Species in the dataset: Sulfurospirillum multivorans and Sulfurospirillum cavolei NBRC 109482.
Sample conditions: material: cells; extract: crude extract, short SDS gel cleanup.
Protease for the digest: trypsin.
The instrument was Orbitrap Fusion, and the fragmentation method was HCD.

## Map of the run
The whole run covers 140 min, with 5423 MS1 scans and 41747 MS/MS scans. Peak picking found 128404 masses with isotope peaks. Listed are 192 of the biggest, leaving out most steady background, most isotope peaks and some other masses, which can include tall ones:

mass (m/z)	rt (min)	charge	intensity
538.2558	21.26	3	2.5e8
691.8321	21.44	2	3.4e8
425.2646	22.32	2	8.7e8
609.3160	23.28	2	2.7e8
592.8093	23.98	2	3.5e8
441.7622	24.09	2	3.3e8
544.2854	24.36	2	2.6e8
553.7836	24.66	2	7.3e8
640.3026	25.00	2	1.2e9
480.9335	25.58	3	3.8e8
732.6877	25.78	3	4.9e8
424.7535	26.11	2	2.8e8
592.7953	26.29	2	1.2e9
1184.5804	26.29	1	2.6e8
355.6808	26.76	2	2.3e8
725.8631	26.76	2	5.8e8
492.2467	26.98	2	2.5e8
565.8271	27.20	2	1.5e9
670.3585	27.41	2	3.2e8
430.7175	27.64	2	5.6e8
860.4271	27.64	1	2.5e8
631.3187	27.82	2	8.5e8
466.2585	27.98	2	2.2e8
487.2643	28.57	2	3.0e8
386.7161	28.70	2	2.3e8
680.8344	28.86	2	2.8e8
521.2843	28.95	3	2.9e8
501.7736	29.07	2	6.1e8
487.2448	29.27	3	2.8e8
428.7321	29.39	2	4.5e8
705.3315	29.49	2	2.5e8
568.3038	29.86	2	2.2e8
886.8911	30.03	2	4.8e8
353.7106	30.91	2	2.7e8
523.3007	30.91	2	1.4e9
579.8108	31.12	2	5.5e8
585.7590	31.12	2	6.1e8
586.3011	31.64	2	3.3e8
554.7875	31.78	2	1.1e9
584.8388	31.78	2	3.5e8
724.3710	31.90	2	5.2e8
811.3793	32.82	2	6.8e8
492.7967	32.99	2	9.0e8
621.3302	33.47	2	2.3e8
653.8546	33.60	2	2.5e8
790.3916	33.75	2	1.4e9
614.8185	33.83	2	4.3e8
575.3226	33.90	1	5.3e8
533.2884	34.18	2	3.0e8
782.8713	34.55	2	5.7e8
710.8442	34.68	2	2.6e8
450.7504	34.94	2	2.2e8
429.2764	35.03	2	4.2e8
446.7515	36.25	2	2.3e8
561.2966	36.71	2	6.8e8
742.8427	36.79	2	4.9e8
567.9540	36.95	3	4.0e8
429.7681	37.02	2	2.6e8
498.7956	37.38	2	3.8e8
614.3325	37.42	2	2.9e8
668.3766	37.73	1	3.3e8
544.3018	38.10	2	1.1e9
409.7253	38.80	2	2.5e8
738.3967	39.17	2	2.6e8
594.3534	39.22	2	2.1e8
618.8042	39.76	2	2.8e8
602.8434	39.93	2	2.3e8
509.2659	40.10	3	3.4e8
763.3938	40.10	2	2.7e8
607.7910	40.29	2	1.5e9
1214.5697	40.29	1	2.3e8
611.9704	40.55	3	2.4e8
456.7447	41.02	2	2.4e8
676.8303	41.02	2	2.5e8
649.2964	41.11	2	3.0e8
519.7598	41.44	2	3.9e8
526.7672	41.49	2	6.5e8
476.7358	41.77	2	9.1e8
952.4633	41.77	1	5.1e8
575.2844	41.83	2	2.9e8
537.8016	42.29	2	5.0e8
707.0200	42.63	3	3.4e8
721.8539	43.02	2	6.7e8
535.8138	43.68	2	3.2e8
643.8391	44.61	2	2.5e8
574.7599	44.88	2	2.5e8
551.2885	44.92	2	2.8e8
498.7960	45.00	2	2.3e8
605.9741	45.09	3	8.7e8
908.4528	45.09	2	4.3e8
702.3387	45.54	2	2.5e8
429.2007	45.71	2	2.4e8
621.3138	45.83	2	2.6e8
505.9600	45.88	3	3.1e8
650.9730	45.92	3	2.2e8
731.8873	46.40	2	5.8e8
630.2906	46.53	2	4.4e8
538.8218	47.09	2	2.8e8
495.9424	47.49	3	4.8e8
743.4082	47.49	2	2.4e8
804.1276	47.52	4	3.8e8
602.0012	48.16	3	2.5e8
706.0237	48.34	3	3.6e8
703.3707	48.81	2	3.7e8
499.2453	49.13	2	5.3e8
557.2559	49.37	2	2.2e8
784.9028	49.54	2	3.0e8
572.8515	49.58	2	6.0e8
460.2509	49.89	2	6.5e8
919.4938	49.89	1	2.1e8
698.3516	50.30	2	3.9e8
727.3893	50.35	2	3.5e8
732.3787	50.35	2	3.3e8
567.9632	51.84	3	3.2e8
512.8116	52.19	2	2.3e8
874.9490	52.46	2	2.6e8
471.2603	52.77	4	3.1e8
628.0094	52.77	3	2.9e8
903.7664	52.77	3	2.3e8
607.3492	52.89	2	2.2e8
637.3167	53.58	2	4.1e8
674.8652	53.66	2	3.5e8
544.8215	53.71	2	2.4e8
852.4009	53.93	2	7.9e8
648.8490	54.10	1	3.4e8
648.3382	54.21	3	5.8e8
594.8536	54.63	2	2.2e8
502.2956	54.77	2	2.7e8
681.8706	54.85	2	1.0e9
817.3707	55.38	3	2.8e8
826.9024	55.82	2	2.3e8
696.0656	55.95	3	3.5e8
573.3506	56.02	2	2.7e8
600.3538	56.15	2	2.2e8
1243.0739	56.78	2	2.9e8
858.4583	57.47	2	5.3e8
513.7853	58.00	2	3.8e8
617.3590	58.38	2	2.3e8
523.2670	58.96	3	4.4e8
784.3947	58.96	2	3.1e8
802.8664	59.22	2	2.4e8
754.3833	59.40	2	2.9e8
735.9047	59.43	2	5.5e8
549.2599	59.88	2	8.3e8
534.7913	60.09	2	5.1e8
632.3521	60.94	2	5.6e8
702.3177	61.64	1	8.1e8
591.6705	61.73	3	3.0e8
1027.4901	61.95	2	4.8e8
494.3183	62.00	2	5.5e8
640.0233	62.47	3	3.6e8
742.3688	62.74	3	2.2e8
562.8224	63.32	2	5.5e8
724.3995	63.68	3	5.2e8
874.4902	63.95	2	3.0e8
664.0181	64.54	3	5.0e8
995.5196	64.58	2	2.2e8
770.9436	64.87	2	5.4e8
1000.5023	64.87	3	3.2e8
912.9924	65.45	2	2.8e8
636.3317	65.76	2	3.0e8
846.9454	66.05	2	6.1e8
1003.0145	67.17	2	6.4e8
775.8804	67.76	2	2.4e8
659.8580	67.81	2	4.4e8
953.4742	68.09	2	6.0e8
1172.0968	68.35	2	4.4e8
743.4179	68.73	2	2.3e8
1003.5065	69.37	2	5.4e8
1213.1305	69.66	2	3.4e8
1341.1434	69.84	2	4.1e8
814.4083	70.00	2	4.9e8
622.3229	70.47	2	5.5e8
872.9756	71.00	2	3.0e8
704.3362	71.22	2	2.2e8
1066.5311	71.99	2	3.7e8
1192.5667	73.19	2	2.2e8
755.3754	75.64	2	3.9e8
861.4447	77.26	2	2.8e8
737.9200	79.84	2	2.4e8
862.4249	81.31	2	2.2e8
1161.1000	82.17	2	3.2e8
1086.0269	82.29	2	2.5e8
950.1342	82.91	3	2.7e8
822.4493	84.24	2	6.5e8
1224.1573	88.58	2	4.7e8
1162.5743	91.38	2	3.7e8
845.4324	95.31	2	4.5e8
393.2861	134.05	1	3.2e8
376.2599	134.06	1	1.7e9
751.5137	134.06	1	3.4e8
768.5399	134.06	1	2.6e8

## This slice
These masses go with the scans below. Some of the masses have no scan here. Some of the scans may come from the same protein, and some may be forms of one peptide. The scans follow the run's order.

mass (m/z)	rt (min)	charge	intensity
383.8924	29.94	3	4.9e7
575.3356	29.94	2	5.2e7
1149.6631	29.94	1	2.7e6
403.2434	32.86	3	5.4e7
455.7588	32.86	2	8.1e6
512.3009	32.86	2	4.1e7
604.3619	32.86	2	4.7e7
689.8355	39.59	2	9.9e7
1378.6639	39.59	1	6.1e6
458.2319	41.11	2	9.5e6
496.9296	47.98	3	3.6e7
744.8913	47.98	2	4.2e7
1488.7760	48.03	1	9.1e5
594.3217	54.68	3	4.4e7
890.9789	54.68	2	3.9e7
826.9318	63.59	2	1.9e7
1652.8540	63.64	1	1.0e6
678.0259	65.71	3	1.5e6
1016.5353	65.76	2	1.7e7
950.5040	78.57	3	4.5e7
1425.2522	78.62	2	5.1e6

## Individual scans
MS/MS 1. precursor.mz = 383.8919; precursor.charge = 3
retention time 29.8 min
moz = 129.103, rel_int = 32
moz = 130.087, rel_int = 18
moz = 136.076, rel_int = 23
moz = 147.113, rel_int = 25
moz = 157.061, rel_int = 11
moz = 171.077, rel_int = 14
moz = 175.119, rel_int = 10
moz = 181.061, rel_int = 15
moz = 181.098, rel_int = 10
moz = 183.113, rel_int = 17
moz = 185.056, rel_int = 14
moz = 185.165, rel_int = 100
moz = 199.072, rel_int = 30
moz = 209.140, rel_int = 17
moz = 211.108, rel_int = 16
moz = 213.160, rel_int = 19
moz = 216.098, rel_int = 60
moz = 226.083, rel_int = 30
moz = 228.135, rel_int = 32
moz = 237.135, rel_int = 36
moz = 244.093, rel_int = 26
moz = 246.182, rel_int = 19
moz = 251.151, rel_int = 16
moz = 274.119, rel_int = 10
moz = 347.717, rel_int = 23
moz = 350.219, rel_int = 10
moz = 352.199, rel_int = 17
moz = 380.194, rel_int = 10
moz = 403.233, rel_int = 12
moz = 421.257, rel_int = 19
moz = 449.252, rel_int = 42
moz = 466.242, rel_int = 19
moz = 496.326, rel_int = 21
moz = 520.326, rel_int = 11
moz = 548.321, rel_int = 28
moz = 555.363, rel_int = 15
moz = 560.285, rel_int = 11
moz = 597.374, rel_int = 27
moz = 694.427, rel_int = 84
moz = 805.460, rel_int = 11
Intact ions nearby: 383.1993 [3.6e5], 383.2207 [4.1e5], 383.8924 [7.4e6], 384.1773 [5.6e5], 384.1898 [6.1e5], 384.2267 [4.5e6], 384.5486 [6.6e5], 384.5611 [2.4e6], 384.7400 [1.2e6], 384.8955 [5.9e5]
Ions assigned: 129.10: y1-H2O, 130.09: y1-NH3, 147.11: y1, 185.17: a2, 213.16: b2, 246.18: y2, 347.72: y6++, 350.22: internal-LHV, 352.20: internal-TLH, 403.23: y7-H2O++, 449.25: internal-PTLH, 496.33: y4, 548.32: internal-PTLHV, 597.37: y5, 694.43: y6, 805.46: y7-H2O
Candidate: VLNEPTLHVK, very strong, 99%
Source protein: Sulfurtransferase (SMUL_3279, A0AA86E0Y7)

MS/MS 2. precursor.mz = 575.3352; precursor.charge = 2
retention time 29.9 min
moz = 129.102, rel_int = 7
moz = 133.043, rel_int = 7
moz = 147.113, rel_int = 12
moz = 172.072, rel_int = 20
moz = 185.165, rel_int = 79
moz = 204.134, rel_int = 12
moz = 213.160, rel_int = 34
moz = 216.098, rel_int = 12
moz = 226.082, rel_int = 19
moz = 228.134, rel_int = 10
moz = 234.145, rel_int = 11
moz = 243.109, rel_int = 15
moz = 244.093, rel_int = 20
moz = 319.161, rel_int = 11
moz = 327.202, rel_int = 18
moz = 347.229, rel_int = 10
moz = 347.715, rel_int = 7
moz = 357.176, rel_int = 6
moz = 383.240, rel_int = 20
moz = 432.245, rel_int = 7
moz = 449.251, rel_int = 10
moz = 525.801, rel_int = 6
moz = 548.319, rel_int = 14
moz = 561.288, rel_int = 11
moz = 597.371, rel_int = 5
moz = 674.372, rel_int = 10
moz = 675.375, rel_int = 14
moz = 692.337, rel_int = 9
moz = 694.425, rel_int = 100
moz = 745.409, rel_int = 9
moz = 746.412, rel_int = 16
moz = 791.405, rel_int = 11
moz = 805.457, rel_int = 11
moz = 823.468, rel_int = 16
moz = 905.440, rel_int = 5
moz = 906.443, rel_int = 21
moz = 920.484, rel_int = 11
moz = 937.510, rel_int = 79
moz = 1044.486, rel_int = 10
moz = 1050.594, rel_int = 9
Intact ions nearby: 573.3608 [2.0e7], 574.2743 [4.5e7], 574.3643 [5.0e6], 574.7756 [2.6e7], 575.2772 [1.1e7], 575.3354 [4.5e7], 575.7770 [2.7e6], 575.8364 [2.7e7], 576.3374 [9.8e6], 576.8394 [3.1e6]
The same neutral mass as scan 1, in a different charge state and at about the same time. Recurring here: scan 1's b2, y1, y5, y6 and y6++.
Ions assigned: 129.10: y1-H2O, 147.11: y1, 185.17: a2, 213.16: b2, 216.10: internal-NE-CO, 226.08: internal-NE-H2O, 228.13: internal-LN, 244.09: internal-NE, 327.20: b3, 347.72: y6++, 357.18: internal-LNE, 383.24: y3, 449.25: internal-PTLH, 525.80: y9++, 548.32: internal-PTLHV, 597.37: y5, 694.43: y6, 805.46: y7-H2O, 823.47: y7, 920.48: y8-NH3, 937.51: y8, 1050.59: y9
Candidate: VLNEPTLHVK, very strong, 99%
Source protein: Sulfurtransferase (SMUL_3279, A0AA86E0Y7)
Further peaks fit a co-eluting peptide: NGAC[Carbamidomethyl]AIEIDGK (2+), giving 172.07: b2, 204.13: y2, 243.11: b3, 319.16: y3, 432.25: y4, 561.29: y5, 674.37: y6, 745.41: y7, 905.44: y8

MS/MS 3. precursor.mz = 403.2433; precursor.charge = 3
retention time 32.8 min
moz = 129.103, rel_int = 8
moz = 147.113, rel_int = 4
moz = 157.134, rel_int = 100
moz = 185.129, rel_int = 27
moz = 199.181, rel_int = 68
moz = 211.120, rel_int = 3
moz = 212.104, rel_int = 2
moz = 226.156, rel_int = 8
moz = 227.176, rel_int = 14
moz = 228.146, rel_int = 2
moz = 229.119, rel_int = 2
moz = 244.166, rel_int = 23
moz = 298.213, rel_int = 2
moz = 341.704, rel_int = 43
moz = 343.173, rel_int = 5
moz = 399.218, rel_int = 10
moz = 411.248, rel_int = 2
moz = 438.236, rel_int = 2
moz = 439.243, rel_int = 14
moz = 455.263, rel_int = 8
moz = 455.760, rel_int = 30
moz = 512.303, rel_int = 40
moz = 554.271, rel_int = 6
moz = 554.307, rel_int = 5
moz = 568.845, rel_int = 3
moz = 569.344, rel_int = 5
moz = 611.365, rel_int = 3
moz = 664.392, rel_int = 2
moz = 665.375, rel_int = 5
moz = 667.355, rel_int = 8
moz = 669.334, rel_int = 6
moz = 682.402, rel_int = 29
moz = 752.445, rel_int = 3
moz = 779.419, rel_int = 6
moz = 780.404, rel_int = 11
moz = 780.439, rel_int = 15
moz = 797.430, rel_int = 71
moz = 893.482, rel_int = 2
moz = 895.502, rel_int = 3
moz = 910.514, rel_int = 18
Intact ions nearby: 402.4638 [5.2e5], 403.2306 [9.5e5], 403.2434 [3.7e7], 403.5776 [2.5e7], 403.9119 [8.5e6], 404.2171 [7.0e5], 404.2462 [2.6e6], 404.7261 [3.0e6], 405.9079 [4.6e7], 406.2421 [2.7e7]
Ions assigned: 129.10: y1-H2O, 147.11: y1, 157.13: a2, 185.13: b2, 199.18: internal-LL-CO, 212.10: internal-PN, 226.16: y2-H2O, 227.18: internal-LL, 228.15: internal-AR, 229.12: internal-ID, 244.17: y2, 298.21: b3, 341.70: y6++, 343.17: internal-DAR, 399.22: y7++, 438.24: y4-NH3, 439.24: internal-ARPN, 455.26: y4, 455.76: y8++, 512.30: y9++, 568.85: y10++, 611.37: y5, 665.38: y6-NH3, 682.40: y6, 779.42: y7-H2O, 780.40: y7-NH3, 797.43: y7, 893.48: y8-NH3, 910.51: y8
Candidate: ALLIDARPNPK, very strong, 99%
Source protein: Sulfurtransferase (SMUL_3279, A0AA86E0Y7)

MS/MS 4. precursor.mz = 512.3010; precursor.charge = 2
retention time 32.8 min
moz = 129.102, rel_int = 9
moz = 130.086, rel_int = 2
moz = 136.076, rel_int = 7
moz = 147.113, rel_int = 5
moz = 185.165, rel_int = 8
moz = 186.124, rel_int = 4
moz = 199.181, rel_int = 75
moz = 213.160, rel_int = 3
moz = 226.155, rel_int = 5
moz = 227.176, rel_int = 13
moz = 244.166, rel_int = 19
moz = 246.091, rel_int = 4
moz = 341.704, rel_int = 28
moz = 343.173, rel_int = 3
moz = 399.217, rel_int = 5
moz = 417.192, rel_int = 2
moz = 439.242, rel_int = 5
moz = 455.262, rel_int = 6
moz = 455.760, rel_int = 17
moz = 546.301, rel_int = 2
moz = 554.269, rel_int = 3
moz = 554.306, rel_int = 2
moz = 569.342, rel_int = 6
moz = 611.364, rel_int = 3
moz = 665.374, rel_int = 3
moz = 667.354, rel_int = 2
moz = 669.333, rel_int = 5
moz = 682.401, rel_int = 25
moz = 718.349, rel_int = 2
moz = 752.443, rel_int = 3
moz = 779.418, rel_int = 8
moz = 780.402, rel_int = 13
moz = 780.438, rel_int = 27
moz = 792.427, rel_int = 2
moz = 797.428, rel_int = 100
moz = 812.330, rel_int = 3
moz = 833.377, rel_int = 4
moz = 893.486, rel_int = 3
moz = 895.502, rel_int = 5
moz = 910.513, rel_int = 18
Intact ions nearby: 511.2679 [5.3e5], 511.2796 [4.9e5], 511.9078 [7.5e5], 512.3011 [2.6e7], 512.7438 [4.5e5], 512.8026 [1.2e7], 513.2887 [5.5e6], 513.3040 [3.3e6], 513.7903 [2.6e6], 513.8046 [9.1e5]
Relative to scan 3, this peptide measures about 184.12 Da lighter. The two peak together, so the shorter may have broken off the longer in the ion source. Recurring here: that scan's y4, y5, y6, y6++, y7, y7++, y8 and y8++.
Ions assigned: 129.10: y1-H2O, 130.09: y1-NH3, 147.11: y1, 199.18: a2, 226.16: y2-H2O, 227.18: b2, 244.17: y2, 341.70: y6++, 343.17: internal-DAR, 399.22: y7++, 439.24: internal-ARPN, 455.26: y4, 455.76: y8++, 569.34: b5, 611.36: y5, 665.37: y6-NH3, 682.40: y6, 752.44: a7, 779.42: y7-H2O, 780.40: y7-NH3, 780.44: b7, 797.43: y7, 893.49: y8-NH3, 910.51: y8
Candidate: LIDARPNPK, very strong, 99%
Source protein: Sulfurtransferase (SMUL_3279, A0AA86E0Y7)

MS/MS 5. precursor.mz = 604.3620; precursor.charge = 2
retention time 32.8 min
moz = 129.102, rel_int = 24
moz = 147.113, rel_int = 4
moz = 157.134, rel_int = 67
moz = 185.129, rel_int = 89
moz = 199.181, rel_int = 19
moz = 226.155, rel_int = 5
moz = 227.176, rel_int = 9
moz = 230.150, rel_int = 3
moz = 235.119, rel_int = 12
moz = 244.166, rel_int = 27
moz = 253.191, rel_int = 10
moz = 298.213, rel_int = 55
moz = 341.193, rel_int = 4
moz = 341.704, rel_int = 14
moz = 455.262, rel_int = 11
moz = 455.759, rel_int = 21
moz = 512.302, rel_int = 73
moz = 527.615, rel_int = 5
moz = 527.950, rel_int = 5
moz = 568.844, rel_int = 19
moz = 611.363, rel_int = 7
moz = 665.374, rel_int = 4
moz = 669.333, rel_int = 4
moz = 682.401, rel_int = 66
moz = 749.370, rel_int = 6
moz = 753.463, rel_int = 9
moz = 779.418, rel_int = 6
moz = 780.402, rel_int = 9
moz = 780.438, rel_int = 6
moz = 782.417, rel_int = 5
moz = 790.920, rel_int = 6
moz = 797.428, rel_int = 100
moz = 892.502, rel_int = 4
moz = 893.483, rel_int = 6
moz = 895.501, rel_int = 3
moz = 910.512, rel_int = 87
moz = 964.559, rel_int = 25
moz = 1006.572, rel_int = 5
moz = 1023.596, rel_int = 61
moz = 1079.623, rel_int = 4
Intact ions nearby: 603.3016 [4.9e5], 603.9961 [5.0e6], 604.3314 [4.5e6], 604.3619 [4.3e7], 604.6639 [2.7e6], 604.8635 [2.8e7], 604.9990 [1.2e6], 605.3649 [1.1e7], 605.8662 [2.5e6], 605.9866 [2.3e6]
Same neutral mass as scan 3, at another charge and at about the same time. Recurring here: that scan's y5, y6, y6++, y7, y8, y8++, y9++ and y10++.
Ions assigned: 129.10: y1-H2O, 147.11: y1, 157.13: a2, 185.13: b2, 199.18: internal-LL-CO, 226.16: y2-H2O, 227.18: internal-LL, 244.17: y2, 298.21: b3, 341.70: y6++, 455.26: y4, 455.76: y8++, 512.30: y9++, 568.84: y10++, 611.36: y5, 665.37: y6-NH3, 682.40: y6, 753.46: b7, 779.42: y7-H2O, 780.40: y7-NH3, 797.43: y7, 892.50: y8-H2O, 893.48: y8-NH3, 910.51: y8, 964.56: b9, 1006.57: y9-NH3, 1023.60: y9
Candidate: ALLIDARPNPK, very strong, 99%
Source protein: Sulfurtransferase (SMUL_3279, A0AA86E0Y7)

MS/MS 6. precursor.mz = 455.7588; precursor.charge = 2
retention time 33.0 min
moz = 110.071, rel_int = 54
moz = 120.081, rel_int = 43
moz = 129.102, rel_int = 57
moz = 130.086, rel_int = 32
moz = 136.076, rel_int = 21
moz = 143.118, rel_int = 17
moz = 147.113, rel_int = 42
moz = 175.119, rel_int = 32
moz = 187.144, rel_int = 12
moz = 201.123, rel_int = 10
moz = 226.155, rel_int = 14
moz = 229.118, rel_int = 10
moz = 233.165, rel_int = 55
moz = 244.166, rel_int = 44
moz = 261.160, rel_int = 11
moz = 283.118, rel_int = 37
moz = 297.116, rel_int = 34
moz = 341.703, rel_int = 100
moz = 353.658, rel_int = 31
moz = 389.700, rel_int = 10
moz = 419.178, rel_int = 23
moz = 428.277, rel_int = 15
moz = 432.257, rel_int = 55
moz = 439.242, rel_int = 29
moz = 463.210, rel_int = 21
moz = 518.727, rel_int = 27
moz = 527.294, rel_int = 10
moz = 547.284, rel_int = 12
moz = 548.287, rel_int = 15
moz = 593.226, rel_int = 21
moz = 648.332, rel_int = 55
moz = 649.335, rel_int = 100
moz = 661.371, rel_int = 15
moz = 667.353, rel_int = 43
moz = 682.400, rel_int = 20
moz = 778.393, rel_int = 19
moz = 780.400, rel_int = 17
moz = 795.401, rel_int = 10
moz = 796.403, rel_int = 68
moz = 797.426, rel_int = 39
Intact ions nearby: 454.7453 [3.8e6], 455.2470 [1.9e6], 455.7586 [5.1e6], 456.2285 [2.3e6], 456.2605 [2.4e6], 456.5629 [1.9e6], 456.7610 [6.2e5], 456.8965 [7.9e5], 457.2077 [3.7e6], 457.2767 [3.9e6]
Compared with scan 4, this peptide measures about 113.08 Da lighter. The peaks in common include that scan's y1, y2, y6, y6++ and y7. Moved by the same mass: scan 4's b7 to 667.35 (b6 here).
Ions assigned: 129.10: y1-H2O, 130.09: y1-NH3, 147.11: y1, 201.12: a2, 226.16: y2-H2O, 229.12: b2, 244.17: y2, 341.70: y6++, 439.24: internal-ARPN, 667.35: b6, 682.40: y6, 780.40: y7-NH3, 797.43: y7
Candidate: IDARPNPK, moderate, 75%; or anything else, very weak, 25%
Source protein: Sulfurtransferase (SMUL_3279, A0AA86E0Y7), if the peptide is right

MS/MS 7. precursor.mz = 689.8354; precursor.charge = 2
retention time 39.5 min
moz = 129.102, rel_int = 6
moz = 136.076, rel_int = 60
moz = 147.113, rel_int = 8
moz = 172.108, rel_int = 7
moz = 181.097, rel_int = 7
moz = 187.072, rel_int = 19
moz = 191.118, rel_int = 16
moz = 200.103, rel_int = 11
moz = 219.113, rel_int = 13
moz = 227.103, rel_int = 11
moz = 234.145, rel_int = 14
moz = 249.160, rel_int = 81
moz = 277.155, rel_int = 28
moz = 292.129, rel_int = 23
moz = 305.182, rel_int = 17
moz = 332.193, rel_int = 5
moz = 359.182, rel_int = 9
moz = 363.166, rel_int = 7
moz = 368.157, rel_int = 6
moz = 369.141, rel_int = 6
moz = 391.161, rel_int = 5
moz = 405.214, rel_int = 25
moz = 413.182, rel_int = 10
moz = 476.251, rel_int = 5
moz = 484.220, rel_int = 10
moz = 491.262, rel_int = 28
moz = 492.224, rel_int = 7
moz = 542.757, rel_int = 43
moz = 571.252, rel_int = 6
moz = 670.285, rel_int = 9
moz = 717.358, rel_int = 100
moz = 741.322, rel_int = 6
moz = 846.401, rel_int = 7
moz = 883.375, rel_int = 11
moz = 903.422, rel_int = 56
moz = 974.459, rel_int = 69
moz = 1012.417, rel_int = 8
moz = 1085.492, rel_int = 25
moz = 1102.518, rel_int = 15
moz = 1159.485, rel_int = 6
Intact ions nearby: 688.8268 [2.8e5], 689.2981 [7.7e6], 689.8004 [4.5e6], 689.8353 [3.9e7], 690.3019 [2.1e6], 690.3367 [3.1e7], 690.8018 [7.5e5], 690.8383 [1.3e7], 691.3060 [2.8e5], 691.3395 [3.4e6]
Ions assigned: 129.10: y1-H2O, 136.08: imm Y, 147.11: y1, 172.11: internal-QA-CO, 187.07: internal-GE, 200.10: internal-QA, 227.10: internal-EP, 234.15: y2, 249.16: a2, 277.16: b2, 292.13: internal-YQ, 305.18: y3, 359.18: y6++, 363.17: internal-YQA, 405.21: b3, 413.18: internal-PEW, 476.25: b4, 484.22: internal-PEWA, 491.26: y4, 542.76: y10-H2O++, 571.25: internal-PEWAS, 717.36: y6, 846.40: y7, 903.42: y8, 974.46: y9, 1085.49: y10-NH3, 1102.52: y10
Candidate: LYQAGEPEWASK, very strong, 99%
Source protein: Sulfurtransferase (SMUL_3279, A0AA86E0Y7)
Further peaks fit a co-eluting peptide: FAFENNYC[Carbamidomethyl]GQK (2+), giving 219.11: b2, 332.19: y3, 492.22: y4, 883.38: y7, 1012.42: y8, 1159.49: y9

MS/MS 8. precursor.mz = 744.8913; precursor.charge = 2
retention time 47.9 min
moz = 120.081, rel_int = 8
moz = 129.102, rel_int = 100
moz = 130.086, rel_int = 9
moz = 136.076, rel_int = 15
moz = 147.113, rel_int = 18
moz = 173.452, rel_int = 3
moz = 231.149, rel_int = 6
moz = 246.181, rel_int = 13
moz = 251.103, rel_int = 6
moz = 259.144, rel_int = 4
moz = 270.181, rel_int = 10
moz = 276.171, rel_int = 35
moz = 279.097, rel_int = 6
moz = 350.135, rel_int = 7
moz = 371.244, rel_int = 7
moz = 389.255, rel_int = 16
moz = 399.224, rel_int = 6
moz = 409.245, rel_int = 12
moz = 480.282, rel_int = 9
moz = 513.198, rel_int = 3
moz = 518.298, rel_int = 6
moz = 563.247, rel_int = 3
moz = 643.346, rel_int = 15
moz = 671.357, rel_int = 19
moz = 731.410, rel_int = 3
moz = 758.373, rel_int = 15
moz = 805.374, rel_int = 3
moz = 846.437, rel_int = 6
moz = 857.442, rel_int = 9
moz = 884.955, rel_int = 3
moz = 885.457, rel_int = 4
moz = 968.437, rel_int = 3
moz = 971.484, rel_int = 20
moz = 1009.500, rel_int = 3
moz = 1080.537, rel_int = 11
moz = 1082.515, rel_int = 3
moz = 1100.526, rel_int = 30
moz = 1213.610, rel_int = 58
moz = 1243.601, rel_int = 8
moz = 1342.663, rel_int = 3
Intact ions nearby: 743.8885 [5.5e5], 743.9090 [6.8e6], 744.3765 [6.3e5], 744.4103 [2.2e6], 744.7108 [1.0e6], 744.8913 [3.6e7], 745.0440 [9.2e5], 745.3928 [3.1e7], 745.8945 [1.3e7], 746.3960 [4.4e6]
Ions assigned: 120.08: imm F, 129.10: y1-H2O, 130.09: y1-NH3, 136.08: imm Y, 147.11: y1, 246.18: y2, 251.10: internal-DY-CO, 259.14: b2-NH3, 276.17: b2, 279.10: internal-DY, 350.14: internal-DYA, 371.24: b3-H2O, 389.26: b3, 409.25: y3, 480.28: y4, 513.20: internal-DYAY, 518.30: b4, 643.35: y5, 671.36: y11++, 731.41: b6, 758.37: y6, 846.44: b7, 857.44: y7, 971.48: y8, 1009.50: b8, 1080.54: b9, 1082.52: y9-H2O, 1100.53: y9, 1213.61: y10, 1243.60: b10, 1342.66: b11
Candidate: FKLENVDYAYVK, very strong, 99%
Source protein: Sulfurtransferase (SMUL_3279, A0AA86E0Y7)

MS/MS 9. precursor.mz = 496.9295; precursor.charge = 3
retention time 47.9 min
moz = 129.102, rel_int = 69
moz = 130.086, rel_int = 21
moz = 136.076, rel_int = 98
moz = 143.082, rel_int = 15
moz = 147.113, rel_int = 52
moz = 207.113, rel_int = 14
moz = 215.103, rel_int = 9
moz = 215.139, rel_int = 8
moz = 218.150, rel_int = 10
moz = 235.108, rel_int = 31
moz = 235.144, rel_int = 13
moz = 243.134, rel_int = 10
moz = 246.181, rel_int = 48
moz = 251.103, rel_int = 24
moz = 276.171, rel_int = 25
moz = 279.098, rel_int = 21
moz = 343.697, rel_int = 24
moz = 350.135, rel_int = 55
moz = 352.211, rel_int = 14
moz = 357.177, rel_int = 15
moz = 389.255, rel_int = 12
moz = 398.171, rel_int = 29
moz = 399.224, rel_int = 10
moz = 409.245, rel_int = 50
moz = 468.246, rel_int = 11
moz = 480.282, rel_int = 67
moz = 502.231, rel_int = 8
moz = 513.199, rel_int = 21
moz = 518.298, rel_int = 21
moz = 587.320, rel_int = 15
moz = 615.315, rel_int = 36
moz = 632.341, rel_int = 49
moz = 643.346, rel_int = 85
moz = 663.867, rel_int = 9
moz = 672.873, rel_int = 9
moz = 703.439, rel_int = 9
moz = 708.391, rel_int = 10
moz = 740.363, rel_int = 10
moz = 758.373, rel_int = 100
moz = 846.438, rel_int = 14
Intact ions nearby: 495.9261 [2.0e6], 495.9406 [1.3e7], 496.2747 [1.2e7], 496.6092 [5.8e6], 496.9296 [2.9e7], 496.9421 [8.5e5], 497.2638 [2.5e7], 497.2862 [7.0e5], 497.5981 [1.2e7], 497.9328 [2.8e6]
Same neutral mass as scan 8, at another charge and at about the same time. Shared peaks include scan 8's b4, b7, y1, y2, y3, y4, y5 and y6.
Ions assigned: 129.10: y1-H2O, 130.09: y1-NH3, 136.08: imm Y, 147.11: y1, 207.11: internal-YA-CO, 215.10: internal-VD, 215.14: internal-LE-CO, 235.11: internal-YA, 243.13: internal-LE, 246.18: y2, 251.10: internal-DY-CO, 276.17: b2, 279.10: internal-DY, 350.14: internal-DYA, 357.18: internal-LEN, 389.26: b3, 398.17: internal-YAY, 409.25: y3, 480.28: y4, 513.20: internal-DYAY, 518.30: b4, 615.32: b5-NH3, 632.34: b5, 643.35: y5, 740.36: y6-H2O, 758.37: y6, 846.44: b7
Candidate: FKLENVDYAYVK, very strong, 99%
Source protein: Sulfurtransferase (SMUL_3279, A0AA86E0Y7)

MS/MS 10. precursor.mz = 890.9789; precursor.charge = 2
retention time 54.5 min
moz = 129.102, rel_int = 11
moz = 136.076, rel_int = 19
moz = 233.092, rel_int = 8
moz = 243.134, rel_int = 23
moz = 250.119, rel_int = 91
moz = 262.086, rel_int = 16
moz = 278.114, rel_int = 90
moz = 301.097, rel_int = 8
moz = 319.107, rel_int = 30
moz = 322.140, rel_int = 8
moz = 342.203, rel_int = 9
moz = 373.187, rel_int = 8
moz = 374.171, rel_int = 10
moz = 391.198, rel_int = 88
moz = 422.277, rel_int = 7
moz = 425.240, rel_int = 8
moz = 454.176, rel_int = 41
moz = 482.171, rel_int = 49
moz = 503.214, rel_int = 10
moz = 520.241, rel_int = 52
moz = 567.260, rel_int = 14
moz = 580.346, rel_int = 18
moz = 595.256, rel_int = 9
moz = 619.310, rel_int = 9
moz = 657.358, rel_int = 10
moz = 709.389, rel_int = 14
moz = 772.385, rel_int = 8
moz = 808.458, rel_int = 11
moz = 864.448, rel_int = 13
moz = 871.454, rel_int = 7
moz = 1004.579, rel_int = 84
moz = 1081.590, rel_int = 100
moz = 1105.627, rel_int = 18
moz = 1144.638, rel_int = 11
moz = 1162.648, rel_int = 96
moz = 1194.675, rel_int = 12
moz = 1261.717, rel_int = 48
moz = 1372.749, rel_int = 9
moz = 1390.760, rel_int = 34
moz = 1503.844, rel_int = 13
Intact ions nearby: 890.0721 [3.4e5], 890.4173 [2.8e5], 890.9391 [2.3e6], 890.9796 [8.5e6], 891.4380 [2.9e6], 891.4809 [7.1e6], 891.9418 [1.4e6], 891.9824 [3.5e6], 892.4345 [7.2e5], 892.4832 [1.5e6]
Ions assigned: 129.10: y1-H2O, 136.08: imm Y, 243.13: internal-LE, 250.12: a2, 278.11: b2, 342.20: internal-LEV, 373.19: b3-H2O, 374.17: b3-NH3, 391.20: b3, 422.28: y3, 425.24: internal-PVVE, 503.21: b4-NH3, 520.24: b4, 580.35: y5, 619.31: b5, 709.39: y6, 808.46: y7, 1004.58: y9, 1105.63: y10, 1144.64: y11-H2O, 1162.65: y11, 1261.72: y12, 1372.75: y13-H2O, 1390.76: y13, 1503.84: y14
Candidate: NYLEVGTPVVESAFKK, very strong, 99%
Source protein: Sulfurtransferase (SMUL_3279, A0AA86E0Y7)

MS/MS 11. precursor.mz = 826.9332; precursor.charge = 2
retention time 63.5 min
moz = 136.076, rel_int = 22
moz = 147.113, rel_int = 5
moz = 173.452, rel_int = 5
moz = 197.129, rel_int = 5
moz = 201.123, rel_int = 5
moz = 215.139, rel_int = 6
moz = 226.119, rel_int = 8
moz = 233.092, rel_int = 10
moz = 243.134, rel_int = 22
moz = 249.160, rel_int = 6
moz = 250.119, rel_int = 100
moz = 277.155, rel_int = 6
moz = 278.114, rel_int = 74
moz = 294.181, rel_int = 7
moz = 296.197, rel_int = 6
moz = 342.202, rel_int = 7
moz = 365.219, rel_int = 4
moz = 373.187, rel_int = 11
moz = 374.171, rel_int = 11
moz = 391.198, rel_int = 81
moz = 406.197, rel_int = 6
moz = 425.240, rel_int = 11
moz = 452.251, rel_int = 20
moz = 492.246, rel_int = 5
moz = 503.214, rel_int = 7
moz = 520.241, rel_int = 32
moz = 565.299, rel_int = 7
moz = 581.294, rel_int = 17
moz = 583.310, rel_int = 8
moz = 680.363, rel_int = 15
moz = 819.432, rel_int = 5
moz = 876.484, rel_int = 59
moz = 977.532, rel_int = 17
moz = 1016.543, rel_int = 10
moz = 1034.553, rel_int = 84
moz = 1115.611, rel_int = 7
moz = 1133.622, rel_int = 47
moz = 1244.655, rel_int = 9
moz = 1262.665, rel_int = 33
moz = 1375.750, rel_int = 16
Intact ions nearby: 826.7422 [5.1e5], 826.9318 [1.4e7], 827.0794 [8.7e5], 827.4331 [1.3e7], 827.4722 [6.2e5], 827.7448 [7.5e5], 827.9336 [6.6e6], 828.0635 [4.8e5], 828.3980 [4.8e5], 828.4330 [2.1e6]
Relative to scan 10, the neutral mass is about 128.09 Da lighter. Recurring here: scan 10's b2, b3 and b4. Shifted by that mass: scan 10's y3 to 294.18 (y2 here), y5 to 452.25 (y4 here), y6 to 581.29 (y5 here), y7 to 680.36 (y6 here), y9 to 876.48 (y8 here).
Ions assigned: 136.08: imm Y, 147.11: y1, 197.13: internal-PV, 215.14: internal-LE-CO, 243.13: internal-LE, 250.12: a2, 277.16: y2-NH3, 278.11: b2, 294.18: y2, 296.20: internal-PVV, 342.20: internal-LEV, 365.22: y3, 373.19: b3-H2O, 374.17: b3-NH3, 391.20: b3, 406.20: internal-YLE, 425.24: internal-PVVE, 452.25: y4, 492.25: a4, 503.21: b4-NH3, 520.24: b4, 581.29: y5, 583.31: internal-PVVESA, 680.36: y6, 876.48: y8, 977.53: y9, 1016.54: y10-H2O, 1034.55: y10, 1115.61: y11-H2O, 1133.62: y11, 1244.66: y12-H2O, 1262.67: y12, 1375.75: y13
Candidate: NYLEVGTPVVESAFK, very strong, 99%
Source protein: Sulfurtransferase (SMUL_3279, A0AA86E0Y7)

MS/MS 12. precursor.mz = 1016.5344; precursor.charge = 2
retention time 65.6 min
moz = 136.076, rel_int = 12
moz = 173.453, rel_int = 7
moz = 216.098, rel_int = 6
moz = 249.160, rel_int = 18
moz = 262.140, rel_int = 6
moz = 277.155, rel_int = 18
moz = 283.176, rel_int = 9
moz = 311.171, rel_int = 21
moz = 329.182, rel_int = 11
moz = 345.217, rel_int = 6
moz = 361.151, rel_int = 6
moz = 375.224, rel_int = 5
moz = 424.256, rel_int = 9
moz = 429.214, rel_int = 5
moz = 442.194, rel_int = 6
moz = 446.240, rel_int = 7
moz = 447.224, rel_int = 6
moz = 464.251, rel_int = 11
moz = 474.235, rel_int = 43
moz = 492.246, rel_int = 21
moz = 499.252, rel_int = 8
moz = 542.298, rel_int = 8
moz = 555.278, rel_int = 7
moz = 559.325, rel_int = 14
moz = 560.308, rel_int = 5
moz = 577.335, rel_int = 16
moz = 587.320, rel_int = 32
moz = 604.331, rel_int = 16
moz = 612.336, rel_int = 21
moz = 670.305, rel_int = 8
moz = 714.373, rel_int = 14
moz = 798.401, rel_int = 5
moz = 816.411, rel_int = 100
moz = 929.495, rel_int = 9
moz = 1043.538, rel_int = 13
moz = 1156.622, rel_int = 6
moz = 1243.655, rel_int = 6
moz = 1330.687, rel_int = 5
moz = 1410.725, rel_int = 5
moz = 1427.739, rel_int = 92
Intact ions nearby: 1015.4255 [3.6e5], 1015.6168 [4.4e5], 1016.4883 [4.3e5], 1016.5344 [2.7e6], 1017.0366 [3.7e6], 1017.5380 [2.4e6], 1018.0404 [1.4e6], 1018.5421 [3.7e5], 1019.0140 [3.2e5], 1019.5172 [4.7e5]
Ions assigned: 136.08: imm Y, 216.10: internal-GGT, 249.16: a2, 262.14: y2, 277.16: b2, 329.18: internal-LGGT, 375.22: y3, 442.19: internal-PDTQ, 464.25: a5, 474.24: b5-H2O, 492.25: b5, 499.25: internal-PSSLN, 555.28: internal-PDTQI, 587.32: b6-H2O, 604.33: y5, 612.34: internal-PSSLNI, 670.31: internal-PDTQID, 714.37: y13++, 798.40: y7-H2O, 816.41: y7, 929.50: y8, 1043.54: y9, 1156.62: y10, 1243.66: y11, 1330.69: y12, 1410.73: b14-H2O, 1427.74: y13
Candidate: YLGGTIPSSLNIPDTQIDK, very strong, 99%
Source protein: Sulfurtransferase (SMUL_3279, A0AA86E0Y7)

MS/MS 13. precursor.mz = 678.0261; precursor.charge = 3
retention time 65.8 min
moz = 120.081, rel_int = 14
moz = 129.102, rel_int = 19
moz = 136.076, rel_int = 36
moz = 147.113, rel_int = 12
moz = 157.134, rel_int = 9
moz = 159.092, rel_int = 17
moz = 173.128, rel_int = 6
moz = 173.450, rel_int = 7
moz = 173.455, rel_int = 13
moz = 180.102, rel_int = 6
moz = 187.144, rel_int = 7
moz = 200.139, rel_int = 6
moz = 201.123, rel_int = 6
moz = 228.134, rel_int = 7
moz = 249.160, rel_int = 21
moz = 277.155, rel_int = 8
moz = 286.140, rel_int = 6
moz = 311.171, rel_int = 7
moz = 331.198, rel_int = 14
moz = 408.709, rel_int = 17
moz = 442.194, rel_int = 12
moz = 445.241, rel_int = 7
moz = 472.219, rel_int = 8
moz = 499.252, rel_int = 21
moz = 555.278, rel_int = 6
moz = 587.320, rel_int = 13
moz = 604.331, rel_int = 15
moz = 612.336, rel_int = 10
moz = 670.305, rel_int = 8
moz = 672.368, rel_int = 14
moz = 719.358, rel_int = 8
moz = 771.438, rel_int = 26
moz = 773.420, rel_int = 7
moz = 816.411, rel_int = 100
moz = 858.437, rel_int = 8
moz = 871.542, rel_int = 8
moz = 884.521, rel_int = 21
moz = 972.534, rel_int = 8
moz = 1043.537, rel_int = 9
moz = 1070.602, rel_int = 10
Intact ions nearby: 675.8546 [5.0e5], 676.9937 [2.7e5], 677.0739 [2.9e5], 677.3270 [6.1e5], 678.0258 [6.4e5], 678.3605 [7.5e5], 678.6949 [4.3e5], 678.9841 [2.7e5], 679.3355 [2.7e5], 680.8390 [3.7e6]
Same neutral mass as scan 12, at another charge and at about the same time. Recurring here: scan 12's b2, y5, y7 and y9.
Ions assigned: 129.10: y1-H2O, 136.08: imm Y, 147.11: y1, 173.13: internal-SL-CO, 200.14: internal-LN-CO, 201.12: internal-SL, 228.13: internal-LN, 249.16: a2, 277.16: b2, 408.71: y7++, 442.19: internal-PDTQ, 499.25: internal-PSSLN, 555.28: internal-PDTQI, 587.32: b6-H2O, 604.33: y5, 612.34: internal-PSSLNI, 670.31: internal-PDTQID, 719.36: y6, 816.41: y7, 858.44: b9-H2O, 1043.54: y9
Candidate: YLGGTIPSSLNIPDTQIDK, strong, 90%
Source protein: Sulfurtransferase (SMUL_3279, A0AA86E0Y7)

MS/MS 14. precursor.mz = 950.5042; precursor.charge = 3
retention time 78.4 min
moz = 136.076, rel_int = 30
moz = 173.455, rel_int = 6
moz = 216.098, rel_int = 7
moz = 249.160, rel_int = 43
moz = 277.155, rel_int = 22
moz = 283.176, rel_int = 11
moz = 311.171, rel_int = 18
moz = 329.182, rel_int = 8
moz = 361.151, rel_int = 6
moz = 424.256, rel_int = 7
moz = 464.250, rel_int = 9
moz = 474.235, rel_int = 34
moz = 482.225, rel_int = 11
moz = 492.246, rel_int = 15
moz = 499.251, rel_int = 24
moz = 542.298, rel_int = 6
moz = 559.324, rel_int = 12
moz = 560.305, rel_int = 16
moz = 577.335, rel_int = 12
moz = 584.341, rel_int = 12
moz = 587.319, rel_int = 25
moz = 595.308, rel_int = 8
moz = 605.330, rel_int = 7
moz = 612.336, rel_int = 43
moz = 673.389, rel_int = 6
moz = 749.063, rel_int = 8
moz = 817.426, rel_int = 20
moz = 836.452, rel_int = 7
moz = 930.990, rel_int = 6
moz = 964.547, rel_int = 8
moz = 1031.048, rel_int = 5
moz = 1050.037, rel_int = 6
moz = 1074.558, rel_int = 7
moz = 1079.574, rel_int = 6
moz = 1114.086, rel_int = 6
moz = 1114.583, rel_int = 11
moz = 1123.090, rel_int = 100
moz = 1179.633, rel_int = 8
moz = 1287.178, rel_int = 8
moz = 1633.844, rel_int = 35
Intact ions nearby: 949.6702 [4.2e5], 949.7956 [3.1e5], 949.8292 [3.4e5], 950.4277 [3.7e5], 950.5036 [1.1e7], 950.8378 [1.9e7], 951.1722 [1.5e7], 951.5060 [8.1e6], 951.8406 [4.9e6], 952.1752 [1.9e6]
Against scan 13, the neutral mass is about 817.43 Da heavier. The peaks in common include scan 13's b2. Moved by the same mass, divided by the ion's charge: scan 13's y1 to 964.55 (y8 here), y7 to 1633.84 (y14 here), y7++ to 817.43 (y14++ here).
Ions assigned: 136.08: imm Y, 216.10: internal-GGT, 249.16: a2, 277.16: b2, 329.18: internal-LGGT, 464.25: a5, 474.24: b5-H2O, 492.25: b5, 499.25: internal-PSSLN, 542.30: y5-H2O, 560.31: y5, 577.34: a6, 587.32: b6-H2O, 605.33: b6, 612.34: internal-PSSLNI, 673.39: y6, 817.43: y14++, 836.45: y7, 930.99: y16++, 964.55: y8, 1031.05: y18++, 1074.56: y19++, 1079.57: y9, 1114.09: y20-H2O++, 1114.58: y20-NH3++, 1123.09: y20++, 1179.63: y21++, 1287.18: y24++, 1633.84: y14
Candidate: YLGGTIPSSLNIPDTQIDKYIGQLDK, strong, 90%
Source protein: Sulfurtransferase (SMUL_3279, A0AA86E0Y7)

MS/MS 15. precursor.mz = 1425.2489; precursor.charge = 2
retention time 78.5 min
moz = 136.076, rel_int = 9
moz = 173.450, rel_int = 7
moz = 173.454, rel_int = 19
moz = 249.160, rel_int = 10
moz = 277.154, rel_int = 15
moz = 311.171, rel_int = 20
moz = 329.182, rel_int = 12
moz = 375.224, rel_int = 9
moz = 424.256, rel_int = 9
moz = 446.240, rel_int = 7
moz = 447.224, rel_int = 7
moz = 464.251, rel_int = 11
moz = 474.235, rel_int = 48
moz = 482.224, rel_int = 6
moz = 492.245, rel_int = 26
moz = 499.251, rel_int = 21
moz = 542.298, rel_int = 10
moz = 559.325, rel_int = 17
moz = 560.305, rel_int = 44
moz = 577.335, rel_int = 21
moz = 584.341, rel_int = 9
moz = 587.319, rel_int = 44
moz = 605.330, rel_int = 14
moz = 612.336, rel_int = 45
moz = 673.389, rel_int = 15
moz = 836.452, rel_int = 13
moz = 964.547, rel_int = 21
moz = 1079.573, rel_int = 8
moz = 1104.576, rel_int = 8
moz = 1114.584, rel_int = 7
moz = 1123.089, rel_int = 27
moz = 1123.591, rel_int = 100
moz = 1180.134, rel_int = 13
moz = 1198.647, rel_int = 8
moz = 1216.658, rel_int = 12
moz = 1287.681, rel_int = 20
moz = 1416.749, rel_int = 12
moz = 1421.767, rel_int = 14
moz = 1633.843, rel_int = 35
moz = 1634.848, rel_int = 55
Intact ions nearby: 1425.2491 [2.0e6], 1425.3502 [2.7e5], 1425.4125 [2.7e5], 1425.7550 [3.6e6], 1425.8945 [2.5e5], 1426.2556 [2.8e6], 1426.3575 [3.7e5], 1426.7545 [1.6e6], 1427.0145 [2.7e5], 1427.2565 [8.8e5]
Same neutral mass as scan 14, in a different charge state and at about the same time. Recurring here: that scan's b6, y5, y6, y7, y8, y9, y14 and y20++.
Ions assigned: 136.08: imm Y, 249.16: a2, 277.15: b2, 329.18: internal-LGGT, 375.22: y3, 464.25: a5, 474.24: b5-H2O, 492.25: b5, 499.25: internal-PSSLN, 542.30: y5-H2O, 560.31: y5, 577.34: a6, 587.32: b6-H2O, 605.33: b6, 612.34: internal-PSSLNI, 673.39: y6, 836.45: y7, 964.55: y8, 1079.57: y9, 1114.58: y20-NH3++, 1123.09: y20++, 1198.65: b12-H2O, 1216.66: b12, 1416.75: parent-NH3++, 1421.77: y12, 1633.84: y14, 1634.85: y14 isotope
Candidate: YLGGTIPSSLNIPDTQIDKYIGQLDK, strong, 90%
Source protein: Sulfurtransferase (SMUL_3279, A0AA86E0Y7)

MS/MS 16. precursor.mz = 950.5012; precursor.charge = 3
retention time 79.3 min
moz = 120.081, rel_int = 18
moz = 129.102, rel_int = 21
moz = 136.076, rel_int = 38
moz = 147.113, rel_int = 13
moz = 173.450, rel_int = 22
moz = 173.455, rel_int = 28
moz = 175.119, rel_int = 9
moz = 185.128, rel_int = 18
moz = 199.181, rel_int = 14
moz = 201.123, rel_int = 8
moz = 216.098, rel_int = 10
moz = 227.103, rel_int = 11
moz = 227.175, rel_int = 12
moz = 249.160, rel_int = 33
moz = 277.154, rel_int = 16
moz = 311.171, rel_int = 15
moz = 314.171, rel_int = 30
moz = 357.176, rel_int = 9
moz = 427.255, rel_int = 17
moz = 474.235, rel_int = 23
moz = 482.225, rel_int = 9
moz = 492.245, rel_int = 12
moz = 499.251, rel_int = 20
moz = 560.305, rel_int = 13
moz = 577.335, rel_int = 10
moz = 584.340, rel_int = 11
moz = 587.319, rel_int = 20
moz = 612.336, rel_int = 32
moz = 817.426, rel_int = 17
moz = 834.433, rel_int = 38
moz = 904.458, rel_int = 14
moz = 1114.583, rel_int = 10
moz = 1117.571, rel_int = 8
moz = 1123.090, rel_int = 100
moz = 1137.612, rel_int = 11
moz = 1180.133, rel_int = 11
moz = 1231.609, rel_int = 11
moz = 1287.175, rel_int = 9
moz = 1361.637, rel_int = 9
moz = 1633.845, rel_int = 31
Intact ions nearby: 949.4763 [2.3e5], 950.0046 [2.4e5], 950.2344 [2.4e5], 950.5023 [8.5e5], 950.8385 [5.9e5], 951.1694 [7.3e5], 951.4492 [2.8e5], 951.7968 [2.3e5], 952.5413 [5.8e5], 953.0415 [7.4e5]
The same neutral mass as scan 15, in a different charge state. The peaks in common include scan 15's b2, b5, y5, y14 and y20++.
Ions assigned: 129.10: y1-H2O, 136.08: imm Y, 147.11: y1, 201.12: internal-SL, 216.10: internal-GGT, 249.16: a2, 277.15: b2, 357.18: internal-QID, 474.24: b5-H2O, 492.25: b5, 499.25: internal-PSSLN, 560.31: y5, 587.32: b6-H2O, 612.34: internal-PSSLNI, 817.43: y14++, 1114.58: y20-NH3++, 1123.09: y20++, 1287.18: y24++, 1633.85: y14
Candidate: YLGGTIPSSLNIPDTQIDKYIGQLDK, weak, 60%; or anything else, weak, 40%
Source protein: Sulfurtransferase (SMUL_3279, A0AA86E0Y7), if the peptide is right

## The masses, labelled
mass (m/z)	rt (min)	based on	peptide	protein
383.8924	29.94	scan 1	VLNEPTLHVK	Sulfurtransferase (A0AA86E0Y7)
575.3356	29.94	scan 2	VLNEPTLHVK	Sulfurtransferase (A0AA86E0Y7)
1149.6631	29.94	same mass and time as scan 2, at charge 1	VLNEPTLHVK	Sulfurtransferase (A0AA86E0Y7)
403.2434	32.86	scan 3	ALLIDARPNPK	Sulfurtransferase (A0AA86E0Y7)
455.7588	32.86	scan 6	IDARPNPK (uncertain)	Sulfurtransferase (A0AA86E0Y7), if the peptide is right
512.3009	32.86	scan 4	LIDARPNPK	Sulfurtransferase (A0AA86E0Y7)
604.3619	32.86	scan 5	ALLIDARPNPK	Sulfurtransferase (A0AA86E0Y7)
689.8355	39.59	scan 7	LYQAGEPEWASK	Sulfurtransferase (A0AA86E0Y7)
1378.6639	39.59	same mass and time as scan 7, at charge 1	LYQAGEPEWASK	Sulfurtransferase (A0AA86E0Y7)
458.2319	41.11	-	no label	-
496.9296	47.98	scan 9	FKLENVDYAYVK	Sulfurtransferase (A0AA86E0Y7)
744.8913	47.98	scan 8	FKLENVDYAYVK	Sulfurtransferase (A0AA86E0Y7)
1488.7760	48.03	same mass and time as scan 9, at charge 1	FKLENVDYAYVK	Sulfurtransferase (A0AA86E0Y7)
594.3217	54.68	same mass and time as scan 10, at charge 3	NYLEVGTPVVESAFKK	Sulfurtransferase (A0AA86E0Y7)
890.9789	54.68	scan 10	NYLEVGTPVVESAFKK	Sulfurtransferase (A0AA86E0Y7)
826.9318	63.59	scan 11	NYLEVGTPVVESAFK	Sulfurtransferase (A0AA86E0Y7)
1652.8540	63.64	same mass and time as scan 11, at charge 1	NYLEVGTPVVESAFK	Sulfurtransferase (A0AA86E0Y7)
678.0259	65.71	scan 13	YLGGTIPSSLNIPDTQIDK	Sulfurtransferase (A0AA86E0Y7)
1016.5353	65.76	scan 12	YLGGTIPSSLNIPDTQIDK	Sulfurtransferase (A0AA86E0Y7)
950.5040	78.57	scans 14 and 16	YLGGTIPSSLNIPDTQIDKYIGQLDK	Sulfurtransferase (A0AA86E0Y7)
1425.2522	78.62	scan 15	YLGGTIPSSLNIPDTQIDKYIGQLDK	Sulfurtransferase (A0AA86E0Y7)

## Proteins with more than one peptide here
- Scans 1, 2, 3, 4, 5, 7, 8, 9, 10, 11, 12, 13, 14 and 15: 9 peptides of Sulfurtransferase (SMUL_3279, A0AA86E0Y7). These scans cover residues 35-44, 50-61, 74-110 and 146-173 of its 404 residues. Scans 6 and 16 may belong here too.